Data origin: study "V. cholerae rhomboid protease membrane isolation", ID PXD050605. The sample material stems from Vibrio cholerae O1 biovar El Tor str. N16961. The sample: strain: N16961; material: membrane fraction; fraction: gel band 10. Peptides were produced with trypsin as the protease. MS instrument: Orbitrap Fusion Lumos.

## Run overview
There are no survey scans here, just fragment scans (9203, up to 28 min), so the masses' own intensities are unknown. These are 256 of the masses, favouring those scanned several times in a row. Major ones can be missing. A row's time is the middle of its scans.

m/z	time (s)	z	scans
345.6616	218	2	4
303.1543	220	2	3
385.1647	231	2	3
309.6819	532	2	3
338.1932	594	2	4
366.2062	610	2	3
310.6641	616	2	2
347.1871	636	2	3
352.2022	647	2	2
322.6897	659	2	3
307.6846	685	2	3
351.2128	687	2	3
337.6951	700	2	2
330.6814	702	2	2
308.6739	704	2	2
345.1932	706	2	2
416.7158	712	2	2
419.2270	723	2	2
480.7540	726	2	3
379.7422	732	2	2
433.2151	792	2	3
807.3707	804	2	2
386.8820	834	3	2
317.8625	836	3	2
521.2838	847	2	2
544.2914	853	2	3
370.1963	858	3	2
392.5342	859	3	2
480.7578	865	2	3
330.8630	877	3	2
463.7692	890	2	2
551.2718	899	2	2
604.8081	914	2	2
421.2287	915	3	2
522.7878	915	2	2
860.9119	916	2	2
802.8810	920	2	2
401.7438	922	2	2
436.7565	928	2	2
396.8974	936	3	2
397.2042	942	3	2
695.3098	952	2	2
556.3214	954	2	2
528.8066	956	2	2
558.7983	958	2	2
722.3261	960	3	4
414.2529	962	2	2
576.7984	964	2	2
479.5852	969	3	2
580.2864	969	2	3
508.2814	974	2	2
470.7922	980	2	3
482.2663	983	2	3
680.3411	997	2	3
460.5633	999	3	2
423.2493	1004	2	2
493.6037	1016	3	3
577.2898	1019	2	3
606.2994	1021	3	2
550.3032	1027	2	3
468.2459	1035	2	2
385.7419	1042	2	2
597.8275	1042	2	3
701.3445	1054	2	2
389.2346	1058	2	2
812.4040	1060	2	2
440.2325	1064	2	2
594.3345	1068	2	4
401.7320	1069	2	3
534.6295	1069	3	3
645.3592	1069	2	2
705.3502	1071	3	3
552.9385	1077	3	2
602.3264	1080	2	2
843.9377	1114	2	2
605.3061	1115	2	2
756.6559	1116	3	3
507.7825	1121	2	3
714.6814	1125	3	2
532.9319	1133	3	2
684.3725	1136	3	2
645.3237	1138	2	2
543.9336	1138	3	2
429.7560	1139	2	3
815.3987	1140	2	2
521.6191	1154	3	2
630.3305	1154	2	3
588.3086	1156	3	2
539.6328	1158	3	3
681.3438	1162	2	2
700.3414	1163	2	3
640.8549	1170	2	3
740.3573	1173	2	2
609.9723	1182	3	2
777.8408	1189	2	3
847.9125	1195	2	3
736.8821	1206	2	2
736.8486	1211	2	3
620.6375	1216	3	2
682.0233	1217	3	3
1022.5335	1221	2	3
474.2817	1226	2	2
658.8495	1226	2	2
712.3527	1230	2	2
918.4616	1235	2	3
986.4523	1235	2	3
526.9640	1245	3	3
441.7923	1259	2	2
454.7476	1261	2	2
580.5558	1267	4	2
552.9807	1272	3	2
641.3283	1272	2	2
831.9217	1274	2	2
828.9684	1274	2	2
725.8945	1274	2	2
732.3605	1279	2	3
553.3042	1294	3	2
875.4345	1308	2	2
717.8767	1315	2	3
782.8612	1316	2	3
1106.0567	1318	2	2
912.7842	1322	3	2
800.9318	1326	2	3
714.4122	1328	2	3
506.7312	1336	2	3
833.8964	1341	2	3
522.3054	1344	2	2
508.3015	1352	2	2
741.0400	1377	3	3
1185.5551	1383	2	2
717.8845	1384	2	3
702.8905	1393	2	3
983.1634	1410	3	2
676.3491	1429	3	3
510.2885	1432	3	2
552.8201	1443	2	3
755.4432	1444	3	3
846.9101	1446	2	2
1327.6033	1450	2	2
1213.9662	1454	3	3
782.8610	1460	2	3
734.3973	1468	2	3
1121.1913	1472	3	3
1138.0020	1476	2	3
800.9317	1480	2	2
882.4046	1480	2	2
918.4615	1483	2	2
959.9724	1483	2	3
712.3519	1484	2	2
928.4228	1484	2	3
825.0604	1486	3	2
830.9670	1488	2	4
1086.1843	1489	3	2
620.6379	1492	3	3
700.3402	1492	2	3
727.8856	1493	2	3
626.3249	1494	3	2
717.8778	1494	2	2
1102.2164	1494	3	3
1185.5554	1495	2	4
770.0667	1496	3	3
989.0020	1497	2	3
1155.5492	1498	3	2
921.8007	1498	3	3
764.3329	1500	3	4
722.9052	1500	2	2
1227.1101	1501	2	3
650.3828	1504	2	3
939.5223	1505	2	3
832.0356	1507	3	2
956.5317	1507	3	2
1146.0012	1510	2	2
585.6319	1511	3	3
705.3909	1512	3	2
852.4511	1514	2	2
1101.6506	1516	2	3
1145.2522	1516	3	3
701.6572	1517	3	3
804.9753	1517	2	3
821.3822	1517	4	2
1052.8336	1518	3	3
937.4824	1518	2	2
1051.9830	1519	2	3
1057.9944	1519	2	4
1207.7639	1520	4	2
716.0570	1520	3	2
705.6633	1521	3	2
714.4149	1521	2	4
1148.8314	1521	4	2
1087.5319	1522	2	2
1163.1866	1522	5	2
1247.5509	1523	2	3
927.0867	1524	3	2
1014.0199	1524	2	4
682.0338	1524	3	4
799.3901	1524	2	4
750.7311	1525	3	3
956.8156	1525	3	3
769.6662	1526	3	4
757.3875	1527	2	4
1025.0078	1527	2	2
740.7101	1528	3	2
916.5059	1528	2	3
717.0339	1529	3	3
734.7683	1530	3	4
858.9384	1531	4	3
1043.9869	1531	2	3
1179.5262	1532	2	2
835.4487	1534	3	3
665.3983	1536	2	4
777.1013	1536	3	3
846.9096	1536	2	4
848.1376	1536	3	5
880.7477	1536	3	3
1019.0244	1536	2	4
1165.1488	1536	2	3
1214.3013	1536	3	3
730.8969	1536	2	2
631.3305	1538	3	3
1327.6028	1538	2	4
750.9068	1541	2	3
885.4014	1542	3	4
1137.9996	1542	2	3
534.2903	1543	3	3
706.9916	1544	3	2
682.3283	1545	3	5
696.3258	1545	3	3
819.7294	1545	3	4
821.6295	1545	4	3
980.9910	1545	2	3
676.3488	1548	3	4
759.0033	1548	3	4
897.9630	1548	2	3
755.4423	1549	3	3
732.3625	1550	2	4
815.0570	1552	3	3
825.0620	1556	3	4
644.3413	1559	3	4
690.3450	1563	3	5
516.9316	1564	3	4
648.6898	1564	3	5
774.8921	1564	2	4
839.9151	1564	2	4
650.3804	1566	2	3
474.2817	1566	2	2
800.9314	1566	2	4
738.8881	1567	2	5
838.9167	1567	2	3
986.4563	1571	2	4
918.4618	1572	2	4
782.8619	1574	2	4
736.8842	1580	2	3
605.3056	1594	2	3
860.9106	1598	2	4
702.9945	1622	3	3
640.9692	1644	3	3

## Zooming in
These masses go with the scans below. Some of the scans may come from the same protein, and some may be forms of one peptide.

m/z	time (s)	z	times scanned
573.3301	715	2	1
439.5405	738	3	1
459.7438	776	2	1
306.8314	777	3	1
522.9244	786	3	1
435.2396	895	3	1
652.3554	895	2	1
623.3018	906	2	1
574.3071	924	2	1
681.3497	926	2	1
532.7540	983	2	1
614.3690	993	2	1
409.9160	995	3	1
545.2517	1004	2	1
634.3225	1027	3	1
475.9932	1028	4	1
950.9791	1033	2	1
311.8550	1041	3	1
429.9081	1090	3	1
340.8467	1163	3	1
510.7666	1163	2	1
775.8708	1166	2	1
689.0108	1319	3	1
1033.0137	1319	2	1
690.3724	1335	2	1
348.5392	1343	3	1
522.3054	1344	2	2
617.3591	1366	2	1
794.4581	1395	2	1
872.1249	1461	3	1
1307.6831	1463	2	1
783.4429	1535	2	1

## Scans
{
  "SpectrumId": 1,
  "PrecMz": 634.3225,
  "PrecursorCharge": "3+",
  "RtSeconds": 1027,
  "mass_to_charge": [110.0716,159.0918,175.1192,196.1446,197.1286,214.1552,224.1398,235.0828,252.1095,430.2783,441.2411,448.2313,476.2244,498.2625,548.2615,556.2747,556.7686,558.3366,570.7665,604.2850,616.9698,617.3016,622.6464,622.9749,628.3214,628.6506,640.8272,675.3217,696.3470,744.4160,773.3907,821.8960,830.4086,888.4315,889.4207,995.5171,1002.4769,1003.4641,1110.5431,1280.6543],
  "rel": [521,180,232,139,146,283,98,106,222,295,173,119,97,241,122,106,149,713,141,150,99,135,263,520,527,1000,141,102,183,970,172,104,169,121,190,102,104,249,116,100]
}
Rank 1: QINHQAVDNHWQALAR
Estimated confidence: very high, 99%
From: Uncharacterized protein (VC_1492, Q9KRZ1)
Fragment ions: 110.07 = immonium H; 159.09 = immonium W; 175.12 = y1; 214.16 = a2; 224.14 = b2-H2O; 252.11 = int. NH; 430.28 = y4; 441.24 = y7^2; 476.22 = b4-NH3; 498.26 = y8^2; 558.34 = y5; 570.77 = b10-NH3^2; 604.29 = b5-NH3; 628.32 = p-H2O^3; 628.65 = p-NH3^3; 640.83 = y11^2; 675.32 = b6-NH3; 696.35 = y12-NH3^2; 744.42 = y6; 773.39 = y13^2; 821.90 = y14-NH3^2; 830.41 = y14^2; 888.43 = b8-H2O; 889.42 = b8-NH3; 995.52 = y8; 1002.48 = b9-H2O; 1003.46 = b9-NH3; 1110.54 = y9; 1280.65 = y11

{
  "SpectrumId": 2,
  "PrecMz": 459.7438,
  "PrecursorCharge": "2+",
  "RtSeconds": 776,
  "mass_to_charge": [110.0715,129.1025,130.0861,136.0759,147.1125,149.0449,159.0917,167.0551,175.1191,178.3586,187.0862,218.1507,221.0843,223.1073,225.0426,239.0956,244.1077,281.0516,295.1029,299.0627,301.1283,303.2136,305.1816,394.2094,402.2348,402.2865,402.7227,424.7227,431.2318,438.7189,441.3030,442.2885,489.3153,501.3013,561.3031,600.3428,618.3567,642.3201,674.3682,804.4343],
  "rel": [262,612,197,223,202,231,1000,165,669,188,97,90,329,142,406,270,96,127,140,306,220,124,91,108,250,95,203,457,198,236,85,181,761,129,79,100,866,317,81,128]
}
Rank 1: GGWESVKR
Estimated confidence: very high, 99%
From: Uncharacterized protein (VC_1492, Q9KRZ1)
Fragment ions: 159.09 = immonium W; 175.12 = y1; 244.11 = int. GW; 301.13 = b3; 303.21 = y2; 394.21 = y6-NH3^2; 402.29 = y3; 402.72 = y6^2; 431.23 = y7^2; 489.32 = y4; 600.34 = y5-H2O; 618.36 = y5; 804.43 = y6

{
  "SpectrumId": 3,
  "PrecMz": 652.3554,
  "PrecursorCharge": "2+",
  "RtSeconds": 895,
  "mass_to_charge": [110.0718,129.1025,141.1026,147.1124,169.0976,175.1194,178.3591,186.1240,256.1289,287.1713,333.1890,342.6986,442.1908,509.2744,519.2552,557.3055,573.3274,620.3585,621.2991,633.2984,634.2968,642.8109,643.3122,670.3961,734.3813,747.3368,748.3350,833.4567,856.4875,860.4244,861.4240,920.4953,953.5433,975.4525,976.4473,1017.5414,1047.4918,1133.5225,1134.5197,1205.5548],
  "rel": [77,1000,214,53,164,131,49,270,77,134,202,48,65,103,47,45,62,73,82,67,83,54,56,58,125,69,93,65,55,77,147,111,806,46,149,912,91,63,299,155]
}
Rank 1: TGKPSVIAM[Oxidation]VER
Estimated confidence: very high, 99%
From: Uncharacterized protein (VC_1492, Q9KRZ1)
Fragment ions: 175.12 = y1; 287.17 = b3; 509.27 = y9^2; 557.31 = y5-CH4SO; 573.33 = y10^2; 620.36 = p-CH4SO^2; 621.30 = y5; 734.38 = y6; 833.46 = y7; 856.49 = y8-CH4SO; 920.50 = y8; 953.54 = y9-CH4SO; 1017.54 = y9

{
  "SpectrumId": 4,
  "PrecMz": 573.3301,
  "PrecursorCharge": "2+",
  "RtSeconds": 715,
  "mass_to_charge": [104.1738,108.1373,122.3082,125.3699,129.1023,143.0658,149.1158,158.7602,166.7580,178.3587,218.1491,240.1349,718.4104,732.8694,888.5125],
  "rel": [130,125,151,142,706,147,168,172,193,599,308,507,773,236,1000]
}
Rank 1: EKGIAVTQTAK
Estimated confidence: high, 90%
From: Uncharacterized protein (VC_1492, Q9KRZ1)
Fragment ions: 129.10 = y1-H2O; 218.15 = y2; 240.13 = b2-H2O; 718.41 = y7; 888.51 = y9

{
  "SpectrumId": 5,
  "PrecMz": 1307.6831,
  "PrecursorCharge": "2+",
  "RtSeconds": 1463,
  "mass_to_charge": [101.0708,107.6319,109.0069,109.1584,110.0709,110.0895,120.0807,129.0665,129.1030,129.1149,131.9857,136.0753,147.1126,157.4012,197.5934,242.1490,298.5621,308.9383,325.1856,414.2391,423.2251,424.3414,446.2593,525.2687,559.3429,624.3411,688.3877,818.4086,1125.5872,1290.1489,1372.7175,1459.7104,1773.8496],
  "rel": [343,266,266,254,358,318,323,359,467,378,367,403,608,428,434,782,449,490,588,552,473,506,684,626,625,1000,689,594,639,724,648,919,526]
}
Rank 1: QLTAQVLSSNLSDAQQEIELALDK
Estimated confidence: high, 90%
From: Uncharacterized protein (VC_1492, Q9KRZ1)
Fragment ions: 101.07 = a1; 129.10 = y1-H2O; 147.11 = y1; 242.15 = b2; 325.19 = b3-H2O; 414.24 = b4; 446.26 = y4; 525.27 = b5-NH3; 559.34 = y5; 624.34 = b6-NH3; 688.39 = y6; 1459.71 = y13

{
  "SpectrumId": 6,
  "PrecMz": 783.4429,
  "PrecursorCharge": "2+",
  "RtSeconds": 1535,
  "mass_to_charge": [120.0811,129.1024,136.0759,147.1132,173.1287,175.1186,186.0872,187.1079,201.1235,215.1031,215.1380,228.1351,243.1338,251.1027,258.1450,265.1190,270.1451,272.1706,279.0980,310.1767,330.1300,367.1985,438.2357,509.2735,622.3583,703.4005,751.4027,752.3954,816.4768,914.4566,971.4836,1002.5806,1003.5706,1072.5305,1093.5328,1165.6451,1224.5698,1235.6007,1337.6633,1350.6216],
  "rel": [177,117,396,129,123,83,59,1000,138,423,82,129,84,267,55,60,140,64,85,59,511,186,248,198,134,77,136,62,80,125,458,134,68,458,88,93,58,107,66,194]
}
Rank 1: LSSLYSVLDISAVAK
Estimated confidence: high, 90%
From: Uncharacterized protein (VC_1492, Q9KRZ1)
Fragment ions: 129.10 = y1-H2O; 136.08 = immonium Y; 147.11 = y1; 173.13 = a2; 201.12 = b2; 270.15 = b3-H2O; 703.40 = y7; 816.48 = y8; 1002.58 = y10; 1165.65 = y11
Likely co-fragmented peptide: DVDYTGYELAAGYK (2+), giving 215.10 = b2; 310.18 = y2; 330.13 = b3; 367.20 = y3; 438.24 = y4; 509.27 = y5; 622.36 = y6; 751.40 = y7; 914.46 = y8; 971.48 = y9; 1072.53 = y10; 1235.60 = y11; 1350.62 = y12

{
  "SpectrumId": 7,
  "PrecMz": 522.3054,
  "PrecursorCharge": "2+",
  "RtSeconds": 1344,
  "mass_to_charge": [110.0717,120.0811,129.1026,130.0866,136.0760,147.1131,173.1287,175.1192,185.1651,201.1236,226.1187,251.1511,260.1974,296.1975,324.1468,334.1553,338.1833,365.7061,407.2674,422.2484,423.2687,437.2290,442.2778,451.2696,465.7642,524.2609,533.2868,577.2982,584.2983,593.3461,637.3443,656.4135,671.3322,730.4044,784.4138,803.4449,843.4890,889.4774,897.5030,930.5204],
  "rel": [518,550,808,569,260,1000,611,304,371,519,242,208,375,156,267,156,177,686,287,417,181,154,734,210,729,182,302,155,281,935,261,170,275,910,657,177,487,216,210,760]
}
Rank 1: LSLHWFLK
Estimated confidence: very high, 99%
From: Uncharacterized protein (VC_1492, Q9KRZ1)
Fragment ions: 110.07 = immonium H; 120.08 = immonium F; 129.10 = y1-H2O; 130.09 = y1-NH3; 147.11 = y1; 173.13 = a2; 201.12 = b2; 251.15 = int. LH; 260.20 = y2; 296.20 = b3-H2O; 324.15 = int. HW; 334.16 = int. WF; 338.18 = int. SLH; 365.71 = y5^2; 407.27 = y3; 422.25 = y6^2; 423.27 = a4; 437.23 = int. LHW; 451.27 = b4; 465.76 = y7^2; 524.26 = int. SLHW; 584.30 = int. LHWF; 593.35 = y4; 637.34 = b5; 730.40 = y5; 784.41 = b6; 843.49 = y6; 897.50 = b7; 930.52 = y7

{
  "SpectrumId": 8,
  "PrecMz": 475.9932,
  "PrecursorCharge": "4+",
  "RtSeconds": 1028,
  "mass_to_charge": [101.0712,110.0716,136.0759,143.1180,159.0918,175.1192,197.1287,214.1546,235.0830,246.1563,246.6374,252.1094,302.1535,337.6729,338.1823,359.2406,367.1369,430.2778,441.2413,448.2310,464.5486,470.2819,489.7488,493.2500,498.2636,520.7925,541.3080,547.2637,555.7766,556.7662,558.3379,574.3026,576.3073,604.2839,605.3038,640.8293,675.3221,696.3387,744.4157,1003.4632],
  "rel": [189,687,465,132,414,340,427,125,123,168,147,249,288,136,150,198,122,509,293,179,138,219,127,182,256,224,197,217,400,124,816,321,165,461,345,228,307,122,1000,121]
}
Same neutral mass as scan 1, at another charge and at about the same time. The peaks in common include scan 1's y1, y4, y5, y6, y7^2, y8^2 and y11^2.
Rank 1: QINHQAVDNHWQALAR
Estimated confidence: very high, 99%
From: Uncharacterized protein (VC_1492, Q9KRZ1)
Fragment ions: 101.07 = a1; 110.07 = immonium H; 159.09 = immonium W; 175.12 = y1; 214.15 = a2; 246.16 = y2; 252.11 = int. NH; 302.15 = b5-H2O^2; 337.67 = b6-H2O^2; 338.18 = b3-H2O; 359.24 = y3; 367.14 = int. DNH; 430.28 = y4; 441.24 = y7^2; 489.75 = y8-NH3^2; 493.25 = b4; 498.26 = y8^2; 541.31 = y5-NH3; 547.26 = y9-NH3^2; 555.78 = y9^2; 558.34 = y5; 604.28 = b5-NH3; 640.83 = y11^2; 675.32 = b6-NH3; 696.34 = y12-NH3^2; 744.42 = y6; 1003.46 = b9-NH3

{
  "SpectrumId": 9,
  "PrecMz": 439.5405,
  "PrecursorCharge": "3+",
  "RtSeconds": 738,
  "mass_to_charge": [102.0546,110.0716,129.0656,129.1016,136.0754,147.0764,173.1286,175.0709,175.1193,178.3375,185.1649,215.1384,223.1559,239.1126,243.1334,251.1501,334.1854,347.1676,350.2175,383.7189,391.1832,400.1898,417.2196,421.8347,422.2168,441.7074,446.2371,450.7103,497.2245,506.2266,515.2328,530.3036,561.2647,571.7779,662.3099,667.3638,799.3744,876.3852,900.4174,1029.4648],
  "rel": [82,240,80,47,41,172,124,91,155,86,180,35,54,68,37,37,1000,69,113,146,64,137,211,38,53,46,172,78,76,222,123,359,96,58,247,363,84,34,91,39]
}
Rank 1: SSIETHTDVGDR
Estimated confidence: very high, 99%
From: Uncharacterized protein (VC_1492, Q9KRZ1)
Fragment ions: 102.05 = immonium E; 110.07 = immonium H; 147.08 = a2; 175.07 = b2; 175.12 = y1; 215.14 = int. IE-CO; 239.11 = int. TH; 243.13 = int. IE; 347.17 = y3; 391.18 = y7-H2O^2; 400.19 = y7^2; 441.71 = y8-H2O^2; 446.24 = y4; 450.71 = y8^2; 506.23 = y9-H2O^2; 515.23 = y9^2; 561.26 = y5; 571.78 = y10^2; 662.31 = y6; 799.37 = y7; 900.42 = y8; 1029.46 = y9
Likely co-fragmented peptide: LVHLQNR (2+), giving 350.22 = b3; 417.22 = y3; 530.30 = y4; 667.36 = y5

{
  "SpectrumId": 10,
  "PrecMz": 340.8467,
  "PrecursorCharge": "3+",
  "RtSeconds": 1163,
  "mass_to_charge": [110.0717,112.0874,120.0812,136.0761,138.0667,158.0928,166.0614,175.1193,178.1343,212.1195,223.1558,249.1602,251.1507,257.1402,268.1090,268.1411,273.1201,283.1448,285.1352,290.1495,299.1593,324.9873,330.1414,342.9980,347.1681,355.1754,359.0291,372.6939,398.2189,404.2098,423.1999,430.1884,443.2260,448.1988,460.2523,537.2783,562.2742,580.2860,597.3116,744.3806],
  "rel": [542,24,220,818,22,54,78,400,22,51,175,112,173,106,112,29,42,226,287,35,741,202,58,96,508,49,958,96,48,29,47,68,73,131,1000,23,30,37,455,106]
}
Rank 1: LYFHLGDR
Estimated confidence: very high, 99%
From: Uncharacterized protein (VC_1492, Q9KRZ1)
Fragment ions: 110.07 = immonium H; 112.09 = immonium R-NH3; 120.08 = immonium F; 136.08 = immonium Y; 158.09 = y1-NH3; 175.12 = y1; 223.16 = int. HL-CO; 249.16 = a2; 251.15 = int. HL; 257.14 = int. FH-CO; 273.12 = y2-NH3; 285.14 = int. FH; 290.15 = y2; 299.16 = y5^2; 330.14 = y3-NH3; 347.17 = y3; 372.69 = y6^2; 398.22 = int. FHL; 423.20 = int. HLGD; 443.23 = y4-NH3; 448.20 = int. YFH; 460.25 = y4; 580.29 = y5-NH3; 597.31 = y5; 744.38 = y6

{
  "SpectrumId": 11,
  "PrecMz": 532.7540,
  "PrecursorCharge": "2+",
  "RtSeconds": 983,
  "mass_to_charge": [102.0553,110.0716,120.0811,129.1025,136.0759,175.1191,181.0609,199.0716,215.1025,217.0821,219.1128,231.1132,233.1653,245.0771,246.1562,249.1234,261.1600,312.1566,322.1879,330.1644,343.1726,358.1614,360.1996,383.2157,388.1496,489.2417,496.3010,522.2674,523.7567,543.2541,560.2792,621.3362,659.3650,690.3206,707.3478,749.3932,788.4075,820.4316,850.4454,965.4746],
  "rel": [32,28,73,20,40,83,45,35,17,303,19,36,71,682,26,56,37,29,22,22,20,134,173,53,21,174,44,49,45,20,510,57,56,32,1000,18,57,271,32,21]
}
Rank 1: DEIFAEGQR
Estimated confidence: very high, 99%
From: Uncharacterized protein (VC_1492, Q9KRZ1)
Fragment ions: 102.06 = immonium E; 120.08 = immonium F; 175.12 = y1; 217.08 = a2; 219.11 = int. FA; 233.17 = int. IF-CO; 245.08 = b2; 261.16 = int. IF; 330.16 = a3; 343.17 = y3-NH3; 358.16 = b3; 360.20 = y3; 489.24 = y4; 543.25 = y5-NH3; 560.28 = y5; 690.32 = y6-NH3; 707.35 = y6; 820.43 = y7

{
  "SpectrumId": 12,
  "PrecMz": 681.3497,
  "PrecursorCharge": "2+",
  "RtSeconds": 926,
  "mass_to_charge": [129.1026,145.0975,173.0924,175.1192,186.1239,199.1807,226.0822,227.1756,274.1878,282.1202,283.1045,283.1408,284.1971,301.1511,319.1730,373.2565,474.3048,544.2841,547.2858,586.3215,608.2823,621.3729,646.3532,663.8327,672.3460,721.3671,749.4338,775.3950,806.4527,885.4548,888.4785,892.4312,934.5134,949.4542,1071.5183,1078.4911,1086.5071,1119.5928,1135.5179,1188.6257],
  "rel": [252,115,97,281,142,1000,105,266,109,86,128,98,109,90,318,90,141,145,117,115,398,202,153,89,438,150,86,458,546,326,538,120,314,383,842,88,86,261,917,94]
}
Rank 1: IIGEGGNLGM[Oxidation]TQR
Estimated confidence: high, 90%
Alternative assignments: QNGQQGQFTVVR (very low, 5%)
From: Uncharacterized protein (VC_1492, Q9KRZ1)
Fragment ions, assuming the first: 175.12 = y1; 199.18 = a2; 227.18 = b2; 284.20 = b3; 544.28 = y5-CH4SO; 608.28 = y5; 672.35 = p-H2O^2; 721.37 = y6; 885.45 = y9-CH4SO; 892.43 = y8; 949.45 = y9; 1071.52 = y11-CH4SO; 1078.49 = y10; 1135.52 = y11
Likely co-fragmented peptide: TADGKIEVLDGSR (2+), giving 173.09 = b2; 319.17 = y3; 547.29 = y5; 586.32 = b6; 646.35 = y6; 775.40 = y7; 888.48 = y8; 1188.63 = y11

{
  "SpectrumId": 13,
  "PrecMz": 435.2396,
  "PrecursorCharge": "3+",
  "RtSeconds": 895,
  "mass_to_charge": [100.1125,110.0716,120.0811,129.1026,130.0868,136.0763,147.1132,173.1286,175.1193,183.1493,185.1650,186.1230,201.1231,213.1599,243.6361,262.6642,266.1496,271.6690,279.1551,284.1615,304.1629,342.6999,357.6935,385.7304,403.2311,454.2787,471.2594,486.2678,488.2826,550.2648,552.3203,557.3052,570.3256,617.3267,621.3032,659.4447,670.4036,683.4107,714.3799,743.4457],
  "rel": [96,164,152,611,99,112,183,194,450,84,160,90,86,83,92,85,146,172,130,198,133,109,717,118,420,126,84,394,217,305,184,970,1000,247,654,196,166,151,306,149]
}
Rank 1: TGKPSVIAM[Oxidation]VER
Estimated confidence: very high, 99%
From: Uncharacterized protein (VC_1492, Q9KRZ1)
Fragment ions: 175.12 = y1; 266.15 = int. PSV-H2O; 284.16 = int. PSV; 304.16 = y2; 403.23 = y3; 471.26 = b5; 486.27 = y4-CH4SO; 550.26 = y4; 552.32 = b6-H2O; 557.31 = y5-CH4SO; 570.33 = b6; 621.30 = y5; 683.41 = b7

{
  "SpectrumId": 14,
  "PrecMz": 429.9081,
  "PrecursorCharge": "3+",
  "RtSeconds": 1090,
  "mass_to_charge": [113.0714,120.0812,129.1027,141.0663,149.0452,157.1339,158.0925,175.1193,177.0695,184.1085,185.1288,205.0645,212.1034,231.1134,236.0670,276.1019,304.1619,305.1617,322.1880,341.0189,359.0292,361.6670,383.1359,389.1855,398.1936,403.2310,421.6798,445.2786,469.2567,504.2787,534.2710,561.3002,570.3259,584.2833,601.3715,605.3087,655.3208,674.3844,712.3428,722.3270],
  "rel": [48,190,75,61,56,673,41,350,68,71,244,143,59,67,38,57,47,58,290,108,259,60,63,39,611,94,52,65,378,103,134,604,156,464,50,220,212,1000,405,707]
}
Relative to scan 13, this peptide measures about 15.99 Da lighter. Shared peaks include scan 13's b6, y1, y2 and y3. Moved by the same mass: scan 13's y4 to 534.27, y5 to 605.31.
Rank 1: TGKPSVIAMVER
Estimated confidence: high, 90%
From: Uncharacterized protein (VC_1492, Q9KRZ1)
Fragment ions: 141.07 = b2-H2O; 158.09 = y1-NH3; 175.12 = y1; 304.16 = y2; 403.23 = y3; 534.27 = y4; 570.33 = b6; 605.31 = y5
Likely co-fragmented peptide: M[Oxidation]GADFFR (2+), giving 205.06 = b2; 276.10 = b3; 322.19 = y2; 469.26 = y3; 584.28 = y4; 655.32 = y5; 712.34 = y6

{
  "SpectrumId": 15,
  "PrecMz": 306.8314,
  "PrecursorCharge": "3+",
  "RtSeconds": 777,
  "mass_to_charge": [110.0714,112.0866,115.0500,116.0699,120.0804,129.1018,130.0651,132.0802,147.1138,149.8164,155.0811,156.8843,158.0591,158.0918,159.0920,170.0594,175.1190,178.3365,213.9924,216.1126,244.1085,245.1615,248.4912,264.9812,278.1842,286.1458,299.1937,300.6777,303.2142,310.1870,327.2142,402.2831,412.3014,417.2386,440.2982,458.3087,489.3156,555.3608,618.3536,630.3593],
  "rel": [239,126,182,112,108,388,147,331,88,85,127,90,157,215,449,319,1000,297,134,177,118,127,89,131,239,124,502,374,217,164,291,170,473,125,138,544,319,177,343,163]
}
The same neutral mass as scan 2, in a different charge state and at about the same time. Shared peaks include scan 2's y1, y2, y3, y4 and y5.
Rank 1: GGWESVKR
Estimated confidence: very high, 99%
From: Uncharacterized protein (VC_1492, Q9KRZ1)
Fragment ions: 112.09 = immonium R-NH3; 115.05 = b2; 158.09 = y1-NH3; 159.09 = immonium W; 175.12 = y1; 245.16 = y4^2; 300.68 = y5-H2O^2; 303.21 = y2; 402.28 = y3; 489.32 = y4; 618.35 = y5

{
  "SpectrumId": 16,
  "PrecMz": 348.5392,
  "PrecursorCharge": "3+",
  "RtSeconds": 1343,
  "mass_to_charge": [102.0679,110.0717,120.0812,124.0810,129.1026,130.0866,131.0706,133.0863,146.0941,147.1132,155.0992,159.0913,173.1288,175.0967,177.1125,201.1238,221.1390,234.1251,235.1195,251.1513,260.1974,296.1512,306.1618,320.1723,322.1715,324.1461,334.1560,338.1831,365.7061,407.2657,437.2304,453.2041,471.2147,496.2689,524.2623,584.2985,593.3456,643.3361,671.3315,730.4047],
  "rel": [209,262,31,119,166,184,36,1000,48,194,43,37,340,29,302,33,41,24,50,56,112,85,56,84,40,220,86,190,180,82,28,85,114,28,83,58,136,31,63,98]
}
Same neutral mass as scan 7, at another charge and at about the same time. Shared peaks include that scan's b2, y1, y2, y3, y4, y5 and y5^2.
Rank 1: LSLHWFLK
Estimated confidence: very high, 99%
From: Uncharacterized protein (VC_1492, Q9KRZ1)
Fragment ions: 110.07 = immonium H; 120.08 = immonium F; 129.10 = y1-H2O; 130.09 = y1-NH3; 147.11 = y1; 159.09 = immonium W; 173.13 = a2; 201.12 = b2; 260.20 = y2; 320.17 = int. SLH-H2O; 338.18 = int. SLH; 365.71 = y5^2; 407.27 = y3; 437.23 = int. LHW; 471.21 = int. HWF; 524.26 = int. SLHW; 584.30 = int. LHWF; 593.35 = y4; 730.40 = y5

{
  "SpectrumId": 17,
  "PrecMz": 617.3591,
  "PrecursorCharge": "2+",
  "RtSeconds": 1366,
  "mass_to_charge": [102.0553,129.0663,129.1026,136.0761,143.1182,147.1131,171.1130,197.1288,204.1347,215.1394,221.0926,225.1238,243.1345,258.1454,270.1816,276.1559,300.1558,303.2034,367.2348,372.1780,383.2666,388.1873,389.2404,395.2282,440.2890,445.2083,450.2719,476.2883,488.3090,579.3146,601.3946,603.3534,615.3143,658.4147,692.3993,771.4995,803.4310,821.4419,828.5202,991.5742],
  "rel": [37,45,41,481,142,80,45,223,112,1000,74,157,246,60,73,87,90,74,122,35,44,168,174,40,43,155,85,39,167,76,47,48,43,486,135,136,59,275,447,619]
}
Rank 1: EIYGLGIVLEK
Estimated confidence: very high, 99%
From: Uncharacterized protein (VC_1492, Q9KRZ1)
Fragment ions: 102.06 = a1; 129.10 = y1-H2O; 136.08 = immonium Y; 143.12 = int. GL-CO; 147.11 = y1; 171.11 = int. GL; 215.14 = a2; 221.09 = int. YG; 225.12 = b2-H2O; 243.13 = b2; 258.15 = y2-H2O; 270.18 = int. GIV; 276.16 = y2; 383.27 = int. LGIV; 388.19 = b3-H2O; 389.24 = y3; 445.21 = b4-H2O; 488.31 = y4; 601.39 = y5; 615.31 = b6-H2O; 658.41 = y6; 771.50 = y7; 828.52 = y8
Likely co-fragmented peptide: ELGIELEFVGK (2+), giving 204.13 = y2; 300.16 = b3; 303.20 = y3; 450.27 = y4; 579.31 = y5; 692.40 = y6; 821.44 = y7

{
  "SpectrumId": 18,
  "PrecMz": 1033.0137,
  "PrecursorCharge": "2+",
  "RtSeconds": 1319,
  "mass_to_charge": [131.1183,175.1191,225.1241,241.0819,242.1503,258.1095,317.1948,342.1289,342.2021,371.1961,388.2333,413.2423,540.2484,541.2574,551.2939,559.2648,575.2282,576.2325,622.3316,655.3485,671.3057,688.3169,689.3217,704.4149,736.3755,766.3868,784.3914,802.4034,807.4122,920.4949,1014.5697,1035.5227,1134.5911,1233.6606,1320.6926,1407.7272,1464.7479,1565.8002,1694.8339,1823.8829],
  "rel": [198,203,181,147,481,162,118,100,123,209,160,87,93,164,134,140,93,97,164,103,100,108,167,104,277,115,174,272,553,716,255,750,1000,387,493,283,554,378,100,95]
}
Rank 1: LQEETGSSVVDIANAYAAAR
Estimated confidence: very high, 99%
From: Uncharacterized protein (VC_1492, Q9KRZ1)
Fragment ions: 175.12 = y1; 225.12 = b2-NH3; 242.15 = b2; 258.11 = int. QE; 317.19 = y3; 371.20 = b3; 388.23 = y4; 551.29 = y5; 622.33 = y6; 736.38 = y7; 807.41 = y8; 920.49 = y9; 1035.52 = y10; 1134.59 = y11; 1233.66 = y12; 1320.69 = y13; 1407.73 = y14; 1464.75 = y15; 1565.80 = y16; 1694.83 = y17; 1823.88 = y18

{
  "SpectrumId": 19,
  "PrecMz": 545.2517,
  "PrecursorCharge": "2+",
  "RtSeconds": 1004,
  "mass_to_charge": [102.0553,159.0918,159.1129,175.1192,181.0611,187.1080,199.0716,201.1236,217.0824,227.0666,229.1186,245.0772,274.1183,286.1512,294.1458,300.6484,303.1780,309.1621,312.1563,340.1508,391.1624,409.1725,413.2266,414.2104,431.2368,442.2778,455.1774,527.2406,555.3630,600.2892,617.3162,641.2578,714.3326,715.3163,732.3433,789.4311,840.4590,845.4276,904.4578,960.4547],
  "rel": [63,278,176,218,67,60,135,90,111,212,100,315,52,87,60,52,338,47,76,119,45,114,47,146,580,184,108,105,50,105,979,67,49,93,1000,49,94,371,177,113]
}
Rank 1: EDLDWQQR
Estimated confidence: very high, 99%
From: Uncharacterized protein (VC_1492, Q9KRZ1)
Fragment ions: 102.06 = a1; 159.09 = immonium W; 175.12 = y1; 201.12 = int. DL-CO; 217.08 = a2; 227.07 = b2-H2O; 229.12 = int. DL; 245.08 = b2; 286.15 = y2-NH3; 300.65 = y4-NH3^2; 303.18 = y2; 309.16 = y4^2; 340.15 = b3-H2O; 413.23 = y3-H2O; 414.21 = y3-NH3; 431.24 = y3; 455.18 = b4-H2O; 600.29 = y4-NH3; 617.32 = y4; 641.26 = b5-H2O; 714.33 = y5-H2O; 715.32 = y5-NH3; 732.34 = y5; 845.43 = y6; 960.45 = y7
Likely co-fragmented peptide: SVDSM[Oxidation]IPIGR (2+), giving 187.11 = b2; 442.28 = y4; 555.36 = y5; 789.43 = y7; 904.46 = y8

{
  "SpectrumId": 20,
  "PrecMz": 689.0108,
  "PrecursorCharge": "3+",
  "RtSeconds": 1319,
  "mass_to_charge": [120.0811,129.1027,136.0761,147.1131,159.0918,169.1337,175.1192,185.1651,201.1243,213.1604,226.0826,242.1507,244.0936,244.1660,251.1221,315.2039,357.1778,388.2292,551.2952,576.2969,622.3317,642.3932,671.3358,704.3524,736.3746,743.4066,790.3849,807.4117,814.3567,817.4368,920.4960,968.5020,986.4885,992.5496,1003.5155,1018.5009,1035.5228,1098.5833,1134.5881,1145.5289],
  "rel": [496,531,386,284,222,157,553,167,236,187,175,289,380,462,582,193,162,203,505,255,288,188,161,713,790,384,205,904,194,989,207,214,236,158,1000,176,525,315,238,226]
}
Same neutral mass as scan 18, in a different charge state and at about the same time. Shared peaks include scan 18's y4, y5, y6, y7, y8, y9, y10 and y11.
Rank 1: LQEETGSSVVDIANAYAAAR
Estimated confidence: very high, 99%
From: Uncharacterized protein (VC_1492, Q9KRZ1)
Fragment ions: 136.08 = immonium Y; 175.12 = y1; 242.15 = b2; 388.23 = y4; 551.30 = y5; 622.33 = y6; 736.37 = y7; 790.38 = y8-NH3; 807.41 = y8; 814.36 = b8-H2O; 920.50 = y9; 1018.50 = y10-NH3; 1035.52 = y10; 1134.59 = y11; 1145.53 = b11

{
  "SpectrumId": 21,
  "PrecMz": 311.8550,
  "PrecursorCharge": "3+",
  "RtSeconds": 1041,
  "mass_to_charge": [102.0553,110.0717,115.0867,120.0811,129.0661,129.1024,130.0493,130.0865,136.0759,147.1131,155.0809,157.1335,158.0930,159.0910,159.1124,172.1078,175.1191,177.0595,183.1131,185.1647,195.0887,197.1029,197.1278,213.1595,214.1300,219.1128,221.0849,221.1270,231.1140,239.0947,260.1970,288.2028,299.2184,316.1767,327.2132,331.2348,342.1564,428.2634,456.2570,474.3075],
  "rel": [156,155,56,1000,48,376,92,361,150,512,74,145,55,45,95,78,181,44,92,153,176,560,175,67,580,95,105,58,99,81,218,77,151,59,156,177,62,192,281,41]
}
Rank 1: GRIEFALK
Estimated confidence: high, 95%
From: Uncharacterized protein (VC_1492, Q9KRZ1)
Fragment ions: 102.06 = immonium E; 120.08 = immonium F; 129.10 = y1-H2O; 130.09 = y1-NH3; 147.11 = y1; 197.10 = b2-NH3; 214.13 = b2; 219.11 = int. FA; 260.20 = y2; 299.22 = a3; 327.21 = b3; 331.23 = y3; 428.26 = a4; 456.26 = b4

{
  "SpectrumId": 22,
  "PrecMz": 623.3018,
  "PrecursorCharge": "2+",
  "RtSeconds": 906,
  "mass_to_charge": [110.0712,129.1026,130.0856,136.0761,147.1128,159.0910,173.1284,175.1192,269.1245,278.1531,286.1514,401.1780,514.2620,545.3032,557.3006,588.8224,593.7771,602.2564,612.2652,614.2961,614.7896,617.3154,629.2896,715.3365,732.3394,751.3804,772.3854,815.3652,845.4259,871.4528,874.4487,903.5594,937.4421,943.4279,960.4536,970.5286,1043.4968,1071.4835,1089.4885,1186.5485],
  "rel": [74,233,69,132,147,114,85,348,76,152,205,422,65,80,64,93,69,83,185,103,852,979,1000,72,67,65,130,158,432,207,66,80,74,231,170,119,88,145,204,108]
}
Compared with scan 19, this peptide measures about 156.10 Da heavier. The peaks in common include scan 19's y1, y4, y5, y6 and y7. Shifted by that mass: scan 19's b2 to 401.18 (b3 here).
Rank 1: REDLDWQQR
Estimated confidence: very high, 99%
From: Uncharacterized protein (VC_1492, Q9KRZ1)
Fragment ions: 159.09 = immonium W; 175.12 = y1; 269.12 = b2-NH3; 286.15 = b2; 401.18 = b3; 514.26 = b4; 612.27 = b5-NH3; 614.30 = p-H2O^2; 614.79 = p-NH3^2; 617.32 = y4; 629.29 = b5; 732.34 = y5; 815.37 = b6; 845.43 = y6; 943.43 = b7; 960.45 = y7; 1043.50 = a8; 1071.48 = b8; 1089.49 = y8

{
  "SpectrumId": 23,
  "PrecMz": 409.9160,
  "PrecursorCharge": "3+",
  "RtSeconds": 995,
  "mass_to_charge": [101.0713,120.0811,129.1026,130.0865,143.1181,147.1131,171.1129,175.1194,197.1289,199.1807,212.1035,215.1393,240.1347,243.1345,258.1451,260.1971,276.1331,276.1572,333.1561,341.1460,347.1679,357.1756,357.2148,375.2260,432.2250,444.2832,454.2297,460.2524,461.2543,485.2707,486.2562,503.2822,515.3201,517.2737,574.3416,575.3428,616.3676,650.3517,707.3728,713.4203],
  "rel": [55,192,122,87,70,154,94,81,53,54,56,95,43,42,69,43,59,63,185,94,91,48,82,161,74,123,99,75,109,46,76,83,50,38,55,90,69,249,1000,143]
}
Rank 1: KTTLAPNELIK
Estimated confidence: very high, 99%
From: Uncharacterized protein (VC_1492, Q9KRZ1)
Fragment ions: 129.10 = y1-H2O; 130.09 = y1-NH3; 147.11 = y1; 260.20 = y2; 357.21 = y6^2; 444.28 = b4; 515.32 = b5; 616.37 = y5; 713.42 = y6
Likely co-fragmented peptide: LGFQVEK (2+), giving 171.11 = b2; 276.16 = y2; 375.23 = y3; 503.28 = y4; 650.35 = y5; 707.37 = y6

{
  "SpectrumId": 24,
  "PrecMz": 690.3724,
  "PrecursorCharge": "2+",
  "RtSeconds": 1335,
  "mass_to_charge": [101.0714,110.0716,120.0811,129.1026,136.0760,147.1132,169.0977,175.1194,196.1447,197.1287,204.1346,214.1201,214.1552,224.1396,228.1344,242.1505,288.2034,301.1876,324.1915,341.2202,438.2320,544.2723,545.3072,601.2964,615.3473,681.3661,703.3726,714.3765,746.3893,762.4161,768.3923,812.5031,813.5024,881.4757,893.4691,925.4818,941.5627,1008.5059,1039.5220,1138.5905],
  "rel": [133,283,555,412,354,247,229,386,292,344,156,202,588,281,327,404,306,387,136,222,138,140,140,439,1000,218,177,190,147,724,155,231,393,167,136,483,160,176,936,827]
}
Rank 1: QLVNYFPTELR
Estimated confidence: very high, 99%
From: Uncharacterized protein (VC_1492, Q9KRZ1)
Fragment ions: 101.07 = a1; 120.08 = immonium F; 136.08 = immonium Y; 175.12 = y1; 214.12 = int. VN; 214.16 = a2; 224.14 = b2-H2O; 242.15 = b2; 288.20 = y2; 324.19 = b3-NH3; 341.22 = b3; 438.23 = b4-NH3; 601.30 = b5-NH3; 615.35 = y5; 681.37 = p-H2O^2; 762.42 = y6; 925.48 = y7; 1039.52 = y8; 1138.59 = y9
Likely co-fragmented peptide: KPELDGQLVADSIASQLER (3+), giving 545.31 = y4; 703.37 = y6; 768.39 = b7; 881.48 = b8

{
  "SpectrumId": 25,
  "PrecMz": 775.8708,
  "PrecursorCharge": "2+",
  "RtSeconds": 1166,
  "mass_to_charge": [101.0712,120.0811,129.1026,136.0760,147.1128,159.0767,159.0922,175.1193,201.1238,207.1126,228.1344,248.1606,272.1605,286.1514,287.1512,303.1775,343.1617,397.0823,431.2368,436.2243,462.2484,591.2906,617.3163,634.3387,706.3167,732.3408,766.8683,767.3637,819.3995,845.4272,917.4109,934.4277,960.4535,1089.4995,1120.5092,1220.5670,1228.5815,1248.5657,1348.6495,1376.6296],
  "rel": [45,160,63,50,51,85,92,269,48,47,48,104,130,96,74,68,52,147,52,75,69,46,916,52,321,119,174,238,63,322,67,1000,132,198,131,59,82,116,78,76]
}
Against scan 22, the neutral mass is about 305.14 Da heavier. The peaks in common include that scan's y1, y4, y5, y6, y7 and y8. Moved by the same mass: scan 22's b2 to 591.29 (b5 here), b3 to 706.32 (b6 here), b4 to 819.40 (b7 here), b5 to 934.43 (b8 here), b6 to 1120.51 (b9 here).
Rank 1: ASFREDLDWQQR
Estimated confidence: very high, 99%
From: Uncharacterized protein (VC_1492, Q9KRZ1)
Fragment ions: 101.07 = immonium Q; 120.08 = immonium F; 159.08 = b2; 159.09 = immonium W; 175.12 = y1; 286.15 = y2-NH3; 303.18 = y2; 431.24 = y3; 462.25 = b4; 591.29 = b5; 617.32 = y4; 706.32 = b6; 732.34 = y5; 766.87 = p-H2O^2; 767.36 = p-NH3^2; 819.40 = b7; 845.43 = y6; 934.43 = b8; 960.45 = y7; 1089.50 = y8; 1120.51 = b9; 1220.57 = a10; 1228.58 = y9-NH3; 1248.57 = b10; 1376.63 = b11

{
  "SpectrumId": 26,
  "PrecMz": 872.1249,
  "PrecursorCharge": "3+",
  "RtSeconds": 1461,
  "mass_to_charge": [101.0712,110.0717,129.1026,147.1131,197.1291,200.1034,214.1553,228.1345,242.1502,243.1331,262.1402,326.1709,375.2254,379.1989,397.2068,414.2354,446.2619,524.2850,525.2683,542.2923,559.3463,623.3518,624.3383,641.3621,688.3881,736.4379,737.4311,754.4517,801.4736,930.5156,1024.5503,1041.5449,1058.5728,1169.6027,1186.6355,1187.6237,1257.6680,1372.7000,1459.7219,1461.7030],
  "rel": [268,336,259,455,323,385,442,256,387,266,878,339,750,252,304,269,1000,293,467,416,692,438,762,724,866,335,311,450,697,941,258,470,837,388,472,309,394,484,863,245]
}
The same neutral mass as scan 5, at another charge and at about the same time. The peaks in common include that scan's b2, b4, y1, y4, y5, y6 and y13.
Rank 1: QLTAQVLSSNLSDAQQEIELALDK
Estimated confidence: very high, 99%
From: Uncharacterized protein (VC_1492, Q9KRZ1)
Fragment ions: 101.07 = a1; 129.10 = y1-H2O; 147.11 = y1; 200.10 = int. AQ; 214.16 = a2; 228.13 = int. QV; 242.15 = b2; 243.13 = int. EI; 262.14 = y2; 326.17 = b3-NH3; 375.23 = y3; 397.21 = b4-NH3; 414.24 = b4; 446.26 = y4; 524.29 = b5-H2O; 525.27 = b5-NH3; 542.29 = b5; 559.35 = y5; 623.35 = b6-H2O; 624.34 = b6-NH3; 641.36 = b6; 688.39 = y6; 736.44 = b7-H2O; 754.45 = b7; 801.47 = y7; 930.52 = y8; 1024.55 = b10-H2O; 1041.54 = y9-NH3; 1058.57 = y9; 1169.60 = y10-NH3; 1186.64 = y10; 1257.67 = y11; 1372.70 = y12; 1459.72 = y13

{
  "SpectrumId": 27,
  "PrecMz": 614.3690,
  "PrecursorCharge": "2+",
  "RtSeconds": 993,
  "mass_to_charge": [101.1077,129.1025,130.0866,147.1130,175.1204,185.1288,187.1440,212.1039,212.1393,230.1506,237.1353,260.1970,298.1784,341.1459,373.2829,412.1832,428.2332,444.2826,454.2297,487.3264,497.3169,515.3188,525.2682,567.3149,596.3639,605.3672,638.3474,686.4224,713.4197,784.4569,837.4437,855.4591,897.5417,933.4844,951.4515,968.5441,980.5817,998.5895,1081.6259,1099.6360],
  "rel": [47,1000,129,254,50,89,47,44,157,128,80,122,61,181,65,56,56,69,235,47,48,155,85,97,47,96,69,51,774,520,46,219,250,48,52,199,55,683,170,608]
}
Same neutral mass as scan 23, in a different charge state and at about the same time. Shared peaks include that scan's b4, b5, y1, y2 and y6.
Rank 1: KTTLAPNELIK
Estimated confidence: very high, 99%
From: Uncharacterized protein (VC_1492, Q9KRZ1)
Fragment ions: 101.11 = a1; 129.10 = y1-H2O; 130.09 = y1-NH3; 147.11 = y1; 185.13 = int. LA; 212.10 = int. PN; 212.14 = b2-H2O; 230.15 = b2; 260.20 = y2; 298.18 = b6-NH3^2; 341.15 = int. PNE; 373.28 = y3; 412.18 = int. APNE; 428.23 = b8^2; 444.28 = b4; 454.23 = int. PNEL; 487.33 = a5; 515.32 = b5; 567.31 = int. PNELI; 605.37 = p-H2O^2; 713.42 = y6; 784.46 = y7; 837.44 = b8-H2O; 855.46 = b8; 897.54 = y8; 968.54 = b9; 980.58 = y9-H2O; 998.59 = y9; 1081.63 = b10; 1099.64 = y10

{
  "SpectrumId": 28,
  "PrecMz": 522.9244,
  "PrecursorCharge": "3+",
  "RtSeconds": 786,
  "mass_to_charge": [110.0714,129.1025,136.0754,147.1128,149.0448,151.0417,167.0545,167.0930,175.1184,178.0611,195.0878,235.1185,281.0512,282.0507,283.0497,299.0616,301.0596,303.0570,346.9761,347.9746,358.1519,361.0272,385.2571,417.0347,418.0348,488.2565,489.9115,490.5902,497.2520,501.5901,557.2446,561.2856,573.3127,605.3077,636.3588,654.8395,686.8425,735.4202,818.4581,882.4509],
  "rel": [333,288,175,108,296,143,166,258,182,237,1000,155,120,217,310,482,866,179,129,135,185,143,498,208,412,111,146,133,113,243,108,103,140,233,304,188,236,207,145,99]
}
Rank 1: GHYAQQM[Oxidation]VNHPLR
Estimated confidence: very high, 99%
From: Uncharacterized protein (VC_1492, Q9KRZ1)
Fragment ions: 110.07 = immonium H; 136.08 = immonium Y; 167.09 = a2; 175.12 = y1; 195.09 = b2; 235.12 = int. HP; 358.15 = b3; 385.26 = y3; 497.25 = y8-NH3^2; 501.59 = p-CH4SO^3; 557.24 = b5; 561.29 = y9-NH3^2; 573.31 = y10-CH4SO^2; 605.31 = y10^2; 636.36 = y5; 654.84 = y11-CH4SO^2; 686.84 = y11^2; 735.42 = y6; 818.46 = y7-CH4SO; 882.45 = y7

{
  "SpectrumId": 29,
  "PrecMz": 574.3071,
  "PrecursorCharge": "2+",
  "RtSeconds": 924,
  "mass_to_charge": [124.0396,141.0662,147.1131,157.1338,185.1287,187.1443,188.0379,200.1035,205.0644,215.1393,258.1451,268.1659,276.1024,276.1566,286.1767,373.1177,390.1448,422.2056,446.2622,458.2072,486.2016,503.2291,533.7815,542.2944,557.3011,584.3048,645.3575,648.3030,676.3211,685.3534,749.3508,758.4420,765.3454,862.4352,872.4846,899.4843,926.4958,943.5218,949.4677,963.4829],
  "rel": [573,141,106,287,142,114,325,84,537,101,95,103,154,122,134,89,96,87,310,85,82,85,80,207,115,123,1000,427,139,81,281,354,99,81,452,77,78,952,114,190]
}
Rank 1: AITLTPEM[Oxidation]QK
Estimated confidence: very high, 99%
From: Uncharacterized protein (VC_1492, Q9KRZ1)
Fragment ions: 147.11 = y1; 157.13 = a2; 185.13 = b2; 258.15 = y2-NH3; 268.17 = b3-H2O; 286.18 = b3; 422.21 = y3; 584.30 = y5-CH4SO; 648.30 = y5; 685.35 = y6-CH4SO; 749.35 = y6; 862.44 = y7; 899.48 = y8-CH4SO; 963.48 = y8
Likely co-fragmented peptide: GM[Oxidation]ANIAQGLEK (2+), giving 205.06 = b2; 276.10 = b3; 276.16 = y2; 390.14 = b4; 446.26 = y4; 503.23 = b5; 645.36 = y6; 758.44 = y7; 872.48 = y8; 943.52 = y9

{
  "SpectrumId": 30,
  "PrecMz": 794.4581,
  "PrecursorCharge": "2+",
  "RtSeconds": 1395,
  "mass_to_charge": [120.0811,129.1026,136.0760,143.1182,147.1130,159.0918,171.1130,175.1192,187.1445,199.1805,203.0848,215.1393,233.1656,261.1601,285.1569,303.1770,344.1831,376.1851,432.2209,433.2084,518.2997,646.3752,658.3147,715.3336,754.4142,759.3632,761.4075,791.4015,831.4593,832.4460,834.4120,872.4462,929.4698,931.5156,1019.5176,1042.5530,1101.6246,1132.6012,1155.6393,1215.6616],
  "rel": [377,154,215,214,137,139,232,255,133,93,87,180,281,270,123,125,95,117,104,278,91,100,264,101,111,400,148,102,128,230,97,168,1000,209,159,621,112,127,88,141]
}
Rank 1: IFLNGLVANGDLTLK
Estimated confidence: high, 90%
From: Uncharacterized protein (VC_1492, Q9KRZ1)
Fragment ions: 120.08 = immonium F; 129.10 = y1-H2O; 147.11 = y1; 233.17 = a2; 261.16 = b2; 646.38 = y6; 831.46 = y8

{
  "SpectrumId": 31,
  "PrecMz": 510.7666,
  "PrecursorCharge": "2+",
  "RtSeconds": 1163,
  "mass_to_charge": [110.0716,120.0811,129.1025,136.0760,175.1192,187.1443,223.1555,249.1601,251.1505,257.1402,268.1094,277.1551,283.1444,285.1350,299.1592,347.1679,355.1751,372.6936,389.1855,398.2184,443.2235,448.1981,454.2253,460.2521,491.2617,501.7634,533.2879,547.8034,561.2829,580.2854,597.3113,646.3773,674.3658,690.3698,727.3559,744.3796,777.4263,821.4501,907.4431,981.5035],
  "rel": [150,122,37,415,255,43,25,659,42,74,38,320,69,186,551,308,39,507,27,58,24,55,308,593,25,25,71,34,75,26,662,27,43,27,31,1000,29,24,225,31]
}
Same neutral mass as scan 10, at another charge and at about the same time. The peaks in common include scan 10's y1, y3, y4, y5, y5^2, y6 and y6^2.
Rank 1: LYFHLGDR
Estimated confidence: very high, 99%
From: Uncharacterized protein (VC_1492, Q9KRZ1)
Fragment ions: 110.07 = immonium H; 120.08 = immonium F; 136.08 = immonium Y; 175.12 = y1; 223.16 = int. HL-CO; 249.16 = a2; 251.15 = int. HL; 257.14 = int. FH-CO; 277.16 = b2; 285.14 = int. FH; 299.16 = y5^2; 347.17 = y3; 372.69 = y6^2; 398.22 = int. FHL; 443.22 = y4-NH3; 448.20 = int. YFH; 454.23 = y7^2; 460.25 = y4; 501.76 = p-H2O^2; 533.29 = a4; 561.28 = b4; 580.29 = y5-NH3; 597.31 = y5; 674.37 = b5; 727.36 = y6-NH3; 744.38 = y6; 907.44 = y7

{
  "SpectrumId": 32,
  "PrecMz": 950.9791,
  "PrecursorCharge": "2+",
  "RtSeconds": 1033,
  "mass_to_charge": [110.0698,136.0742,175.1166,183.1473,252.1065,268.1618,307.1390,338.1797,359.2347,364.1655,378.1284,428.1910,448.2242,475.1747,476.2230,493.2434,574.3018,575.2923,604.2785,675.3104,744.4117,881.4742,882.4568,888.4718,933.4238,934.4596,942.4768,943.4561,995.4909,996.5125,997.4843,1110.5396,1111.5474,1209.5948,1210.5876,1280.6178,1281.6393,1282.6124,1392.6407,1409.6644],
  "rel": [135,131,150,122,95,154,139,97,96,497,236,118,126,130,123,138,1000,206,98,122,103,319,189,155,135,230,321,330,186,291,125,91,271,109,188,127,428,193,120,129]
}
The same neutral mass as scan 8, in a different charge state and at about the same time. Shared peaks include that scan's b4, y1, y3 and y6.
Rank 1: QINHQAVDNHWQALAR
Estimated confidence: high, 90%
From: Uncharacterized protein (VC_1492, Q9KRZ1)
Fragment ions: 110.07 = immonium H; 175.12 = y1; 338.18 = b3-H2O; 359.23 = y3; 476.22 = b4-NH3; 493.24 = b4; 604.28 = b5-NH3; 675.31 = b6-NH3; 744.41 = y6; 881.47 = y7; 995.49 = y8; 1110.54 = y9; 1209.59 = y10; 1280.62 = y11

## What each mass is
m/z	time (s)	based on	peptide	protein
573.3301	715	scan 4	EKGIAVTQTAK	Uncharacterized protein (Q9KRZ1)
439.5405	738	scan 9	SSIETHTDVGDR	Uncharacterized protein (Q9KRZ1)
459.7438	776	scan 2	GGWESVKR	Uncharacterized protein (Q9KRZ1)
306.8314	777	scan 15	GGWESVKR	Uncharacterized protein (Q9KRZ1)
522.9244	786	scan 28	GHYAQQM[Oxidation]VNHPLR	Uncharacterized protein (Q9KRZ1)
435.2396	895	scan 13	TGKPSVIAM[Oxidation]VER	Uncharacterized protein (Q9KRZ1)
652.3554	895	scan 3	TGKPSVIAM[Oxidation]VER	Uncharacterized protein (Q9KRZ1)
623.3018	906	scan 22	REDLDWQQR	Uncharacterized protein (Q9KRZ1)
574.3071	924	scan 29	AITLTPEM[Oxidation]QK	Uncharacterized protein (Q9KRZ1)
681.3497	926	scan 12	IIGEGGNLGM[Oxidation]TQR	Uncharacterized protein (Q9KRZ1)
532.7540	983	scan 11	DEIFAEGQR	Uncharacterized protein (Q9KRZ1)
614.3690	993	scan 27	KTTLAPNELIK	Uncharacterized protein (Q9KRZ1)
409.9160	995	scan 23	KTTLAPNELIK	Uncharacterized protein (Q9KRZ1)
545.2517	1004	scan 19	EDLDWQQR	Uncharacterized protein (Q9KRZ1)
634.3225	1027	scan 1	QINHQAVDNHWQALAR	Uncharacterized protein (Q9KRZ1)
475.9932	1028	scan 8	QINHQAVDNHWQALAR	Uncharacterized protein (Q9KRZ1)
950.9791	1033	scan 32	QINHQAVDNHWQALAR	Uncharacterized protein (Q9KRZ1)
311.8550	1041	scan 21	GRIEFALK	Uncharacterized protein (Q9KRZ1)
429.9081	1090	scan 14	TGKPSVIAMVER	Uncharacterized protein (Q9KRZ1)
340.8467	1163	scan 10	LYFHLGDR	Uncharacterized protein (Q9KRZ1)
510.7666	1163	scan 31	LYFHLGDR	Uncharacterized protein (Q9KRZ1)
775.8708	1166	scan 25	ASFREDLDWQQR	Uncharacterized protein (Q9KRZ1)
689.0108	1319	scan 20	LQEETGSSVVDIANAYAAAR	Uncharacterized protein (Q9KRZ1)
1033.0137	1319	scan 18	LQEETGSSVVDIANAYAAAR	Uncharacterized protein (Q9KRZ1)
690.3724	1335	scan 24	QLVNYFPTELR	Uncharacterized protein (Q9KRZ1)
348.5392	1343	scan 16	LSLHWFLK	Uncharacterized protein (Q9KRZ1)
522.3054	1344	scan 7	LSLHWFLK	Uncharacterized protein (Q9KRZ1)
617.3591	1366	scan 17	EIYGLGIVLEK	Uncharacterized protein (Q9KRZ1)
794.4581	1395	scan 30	IFLNGLVANGDLTLK	Uncharacterized protein (Q9KRZ1)
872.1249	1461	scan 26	QLTAQVLSSNLSDAQQEIELALDK	Uncharacterized protein (Q9KRZ1)
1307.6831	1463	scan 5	QLTAQVLSSNLSDAQQEIELALDK	Uncharacterized protein (Q9KRZ1)
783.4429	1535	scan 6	LSSLYSVLDISAVAK	Uncharacterized protein (Q9KRZ1)

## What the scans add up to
- Scans 1, 2, 3, 4, 5, 6, 7, 8, 9, 10, 11, 12, 13, 14, 15, 16, 17, 18, 19, 20, 21, 22, 23, 24, 25, 26, 27, 28, 29, 30, 31 and 32: 22 peptides of Uncharacterized protein (VC_1492, Q9KRZ1). These scans cover residues 860-868, 954-961, 1056-1065, 1071-1081, 1102-1113, 1129-1149, 1175-1189, 1301-1324, 1348-1378, 1414-1425 and 1472-1565 of its 1613 residues.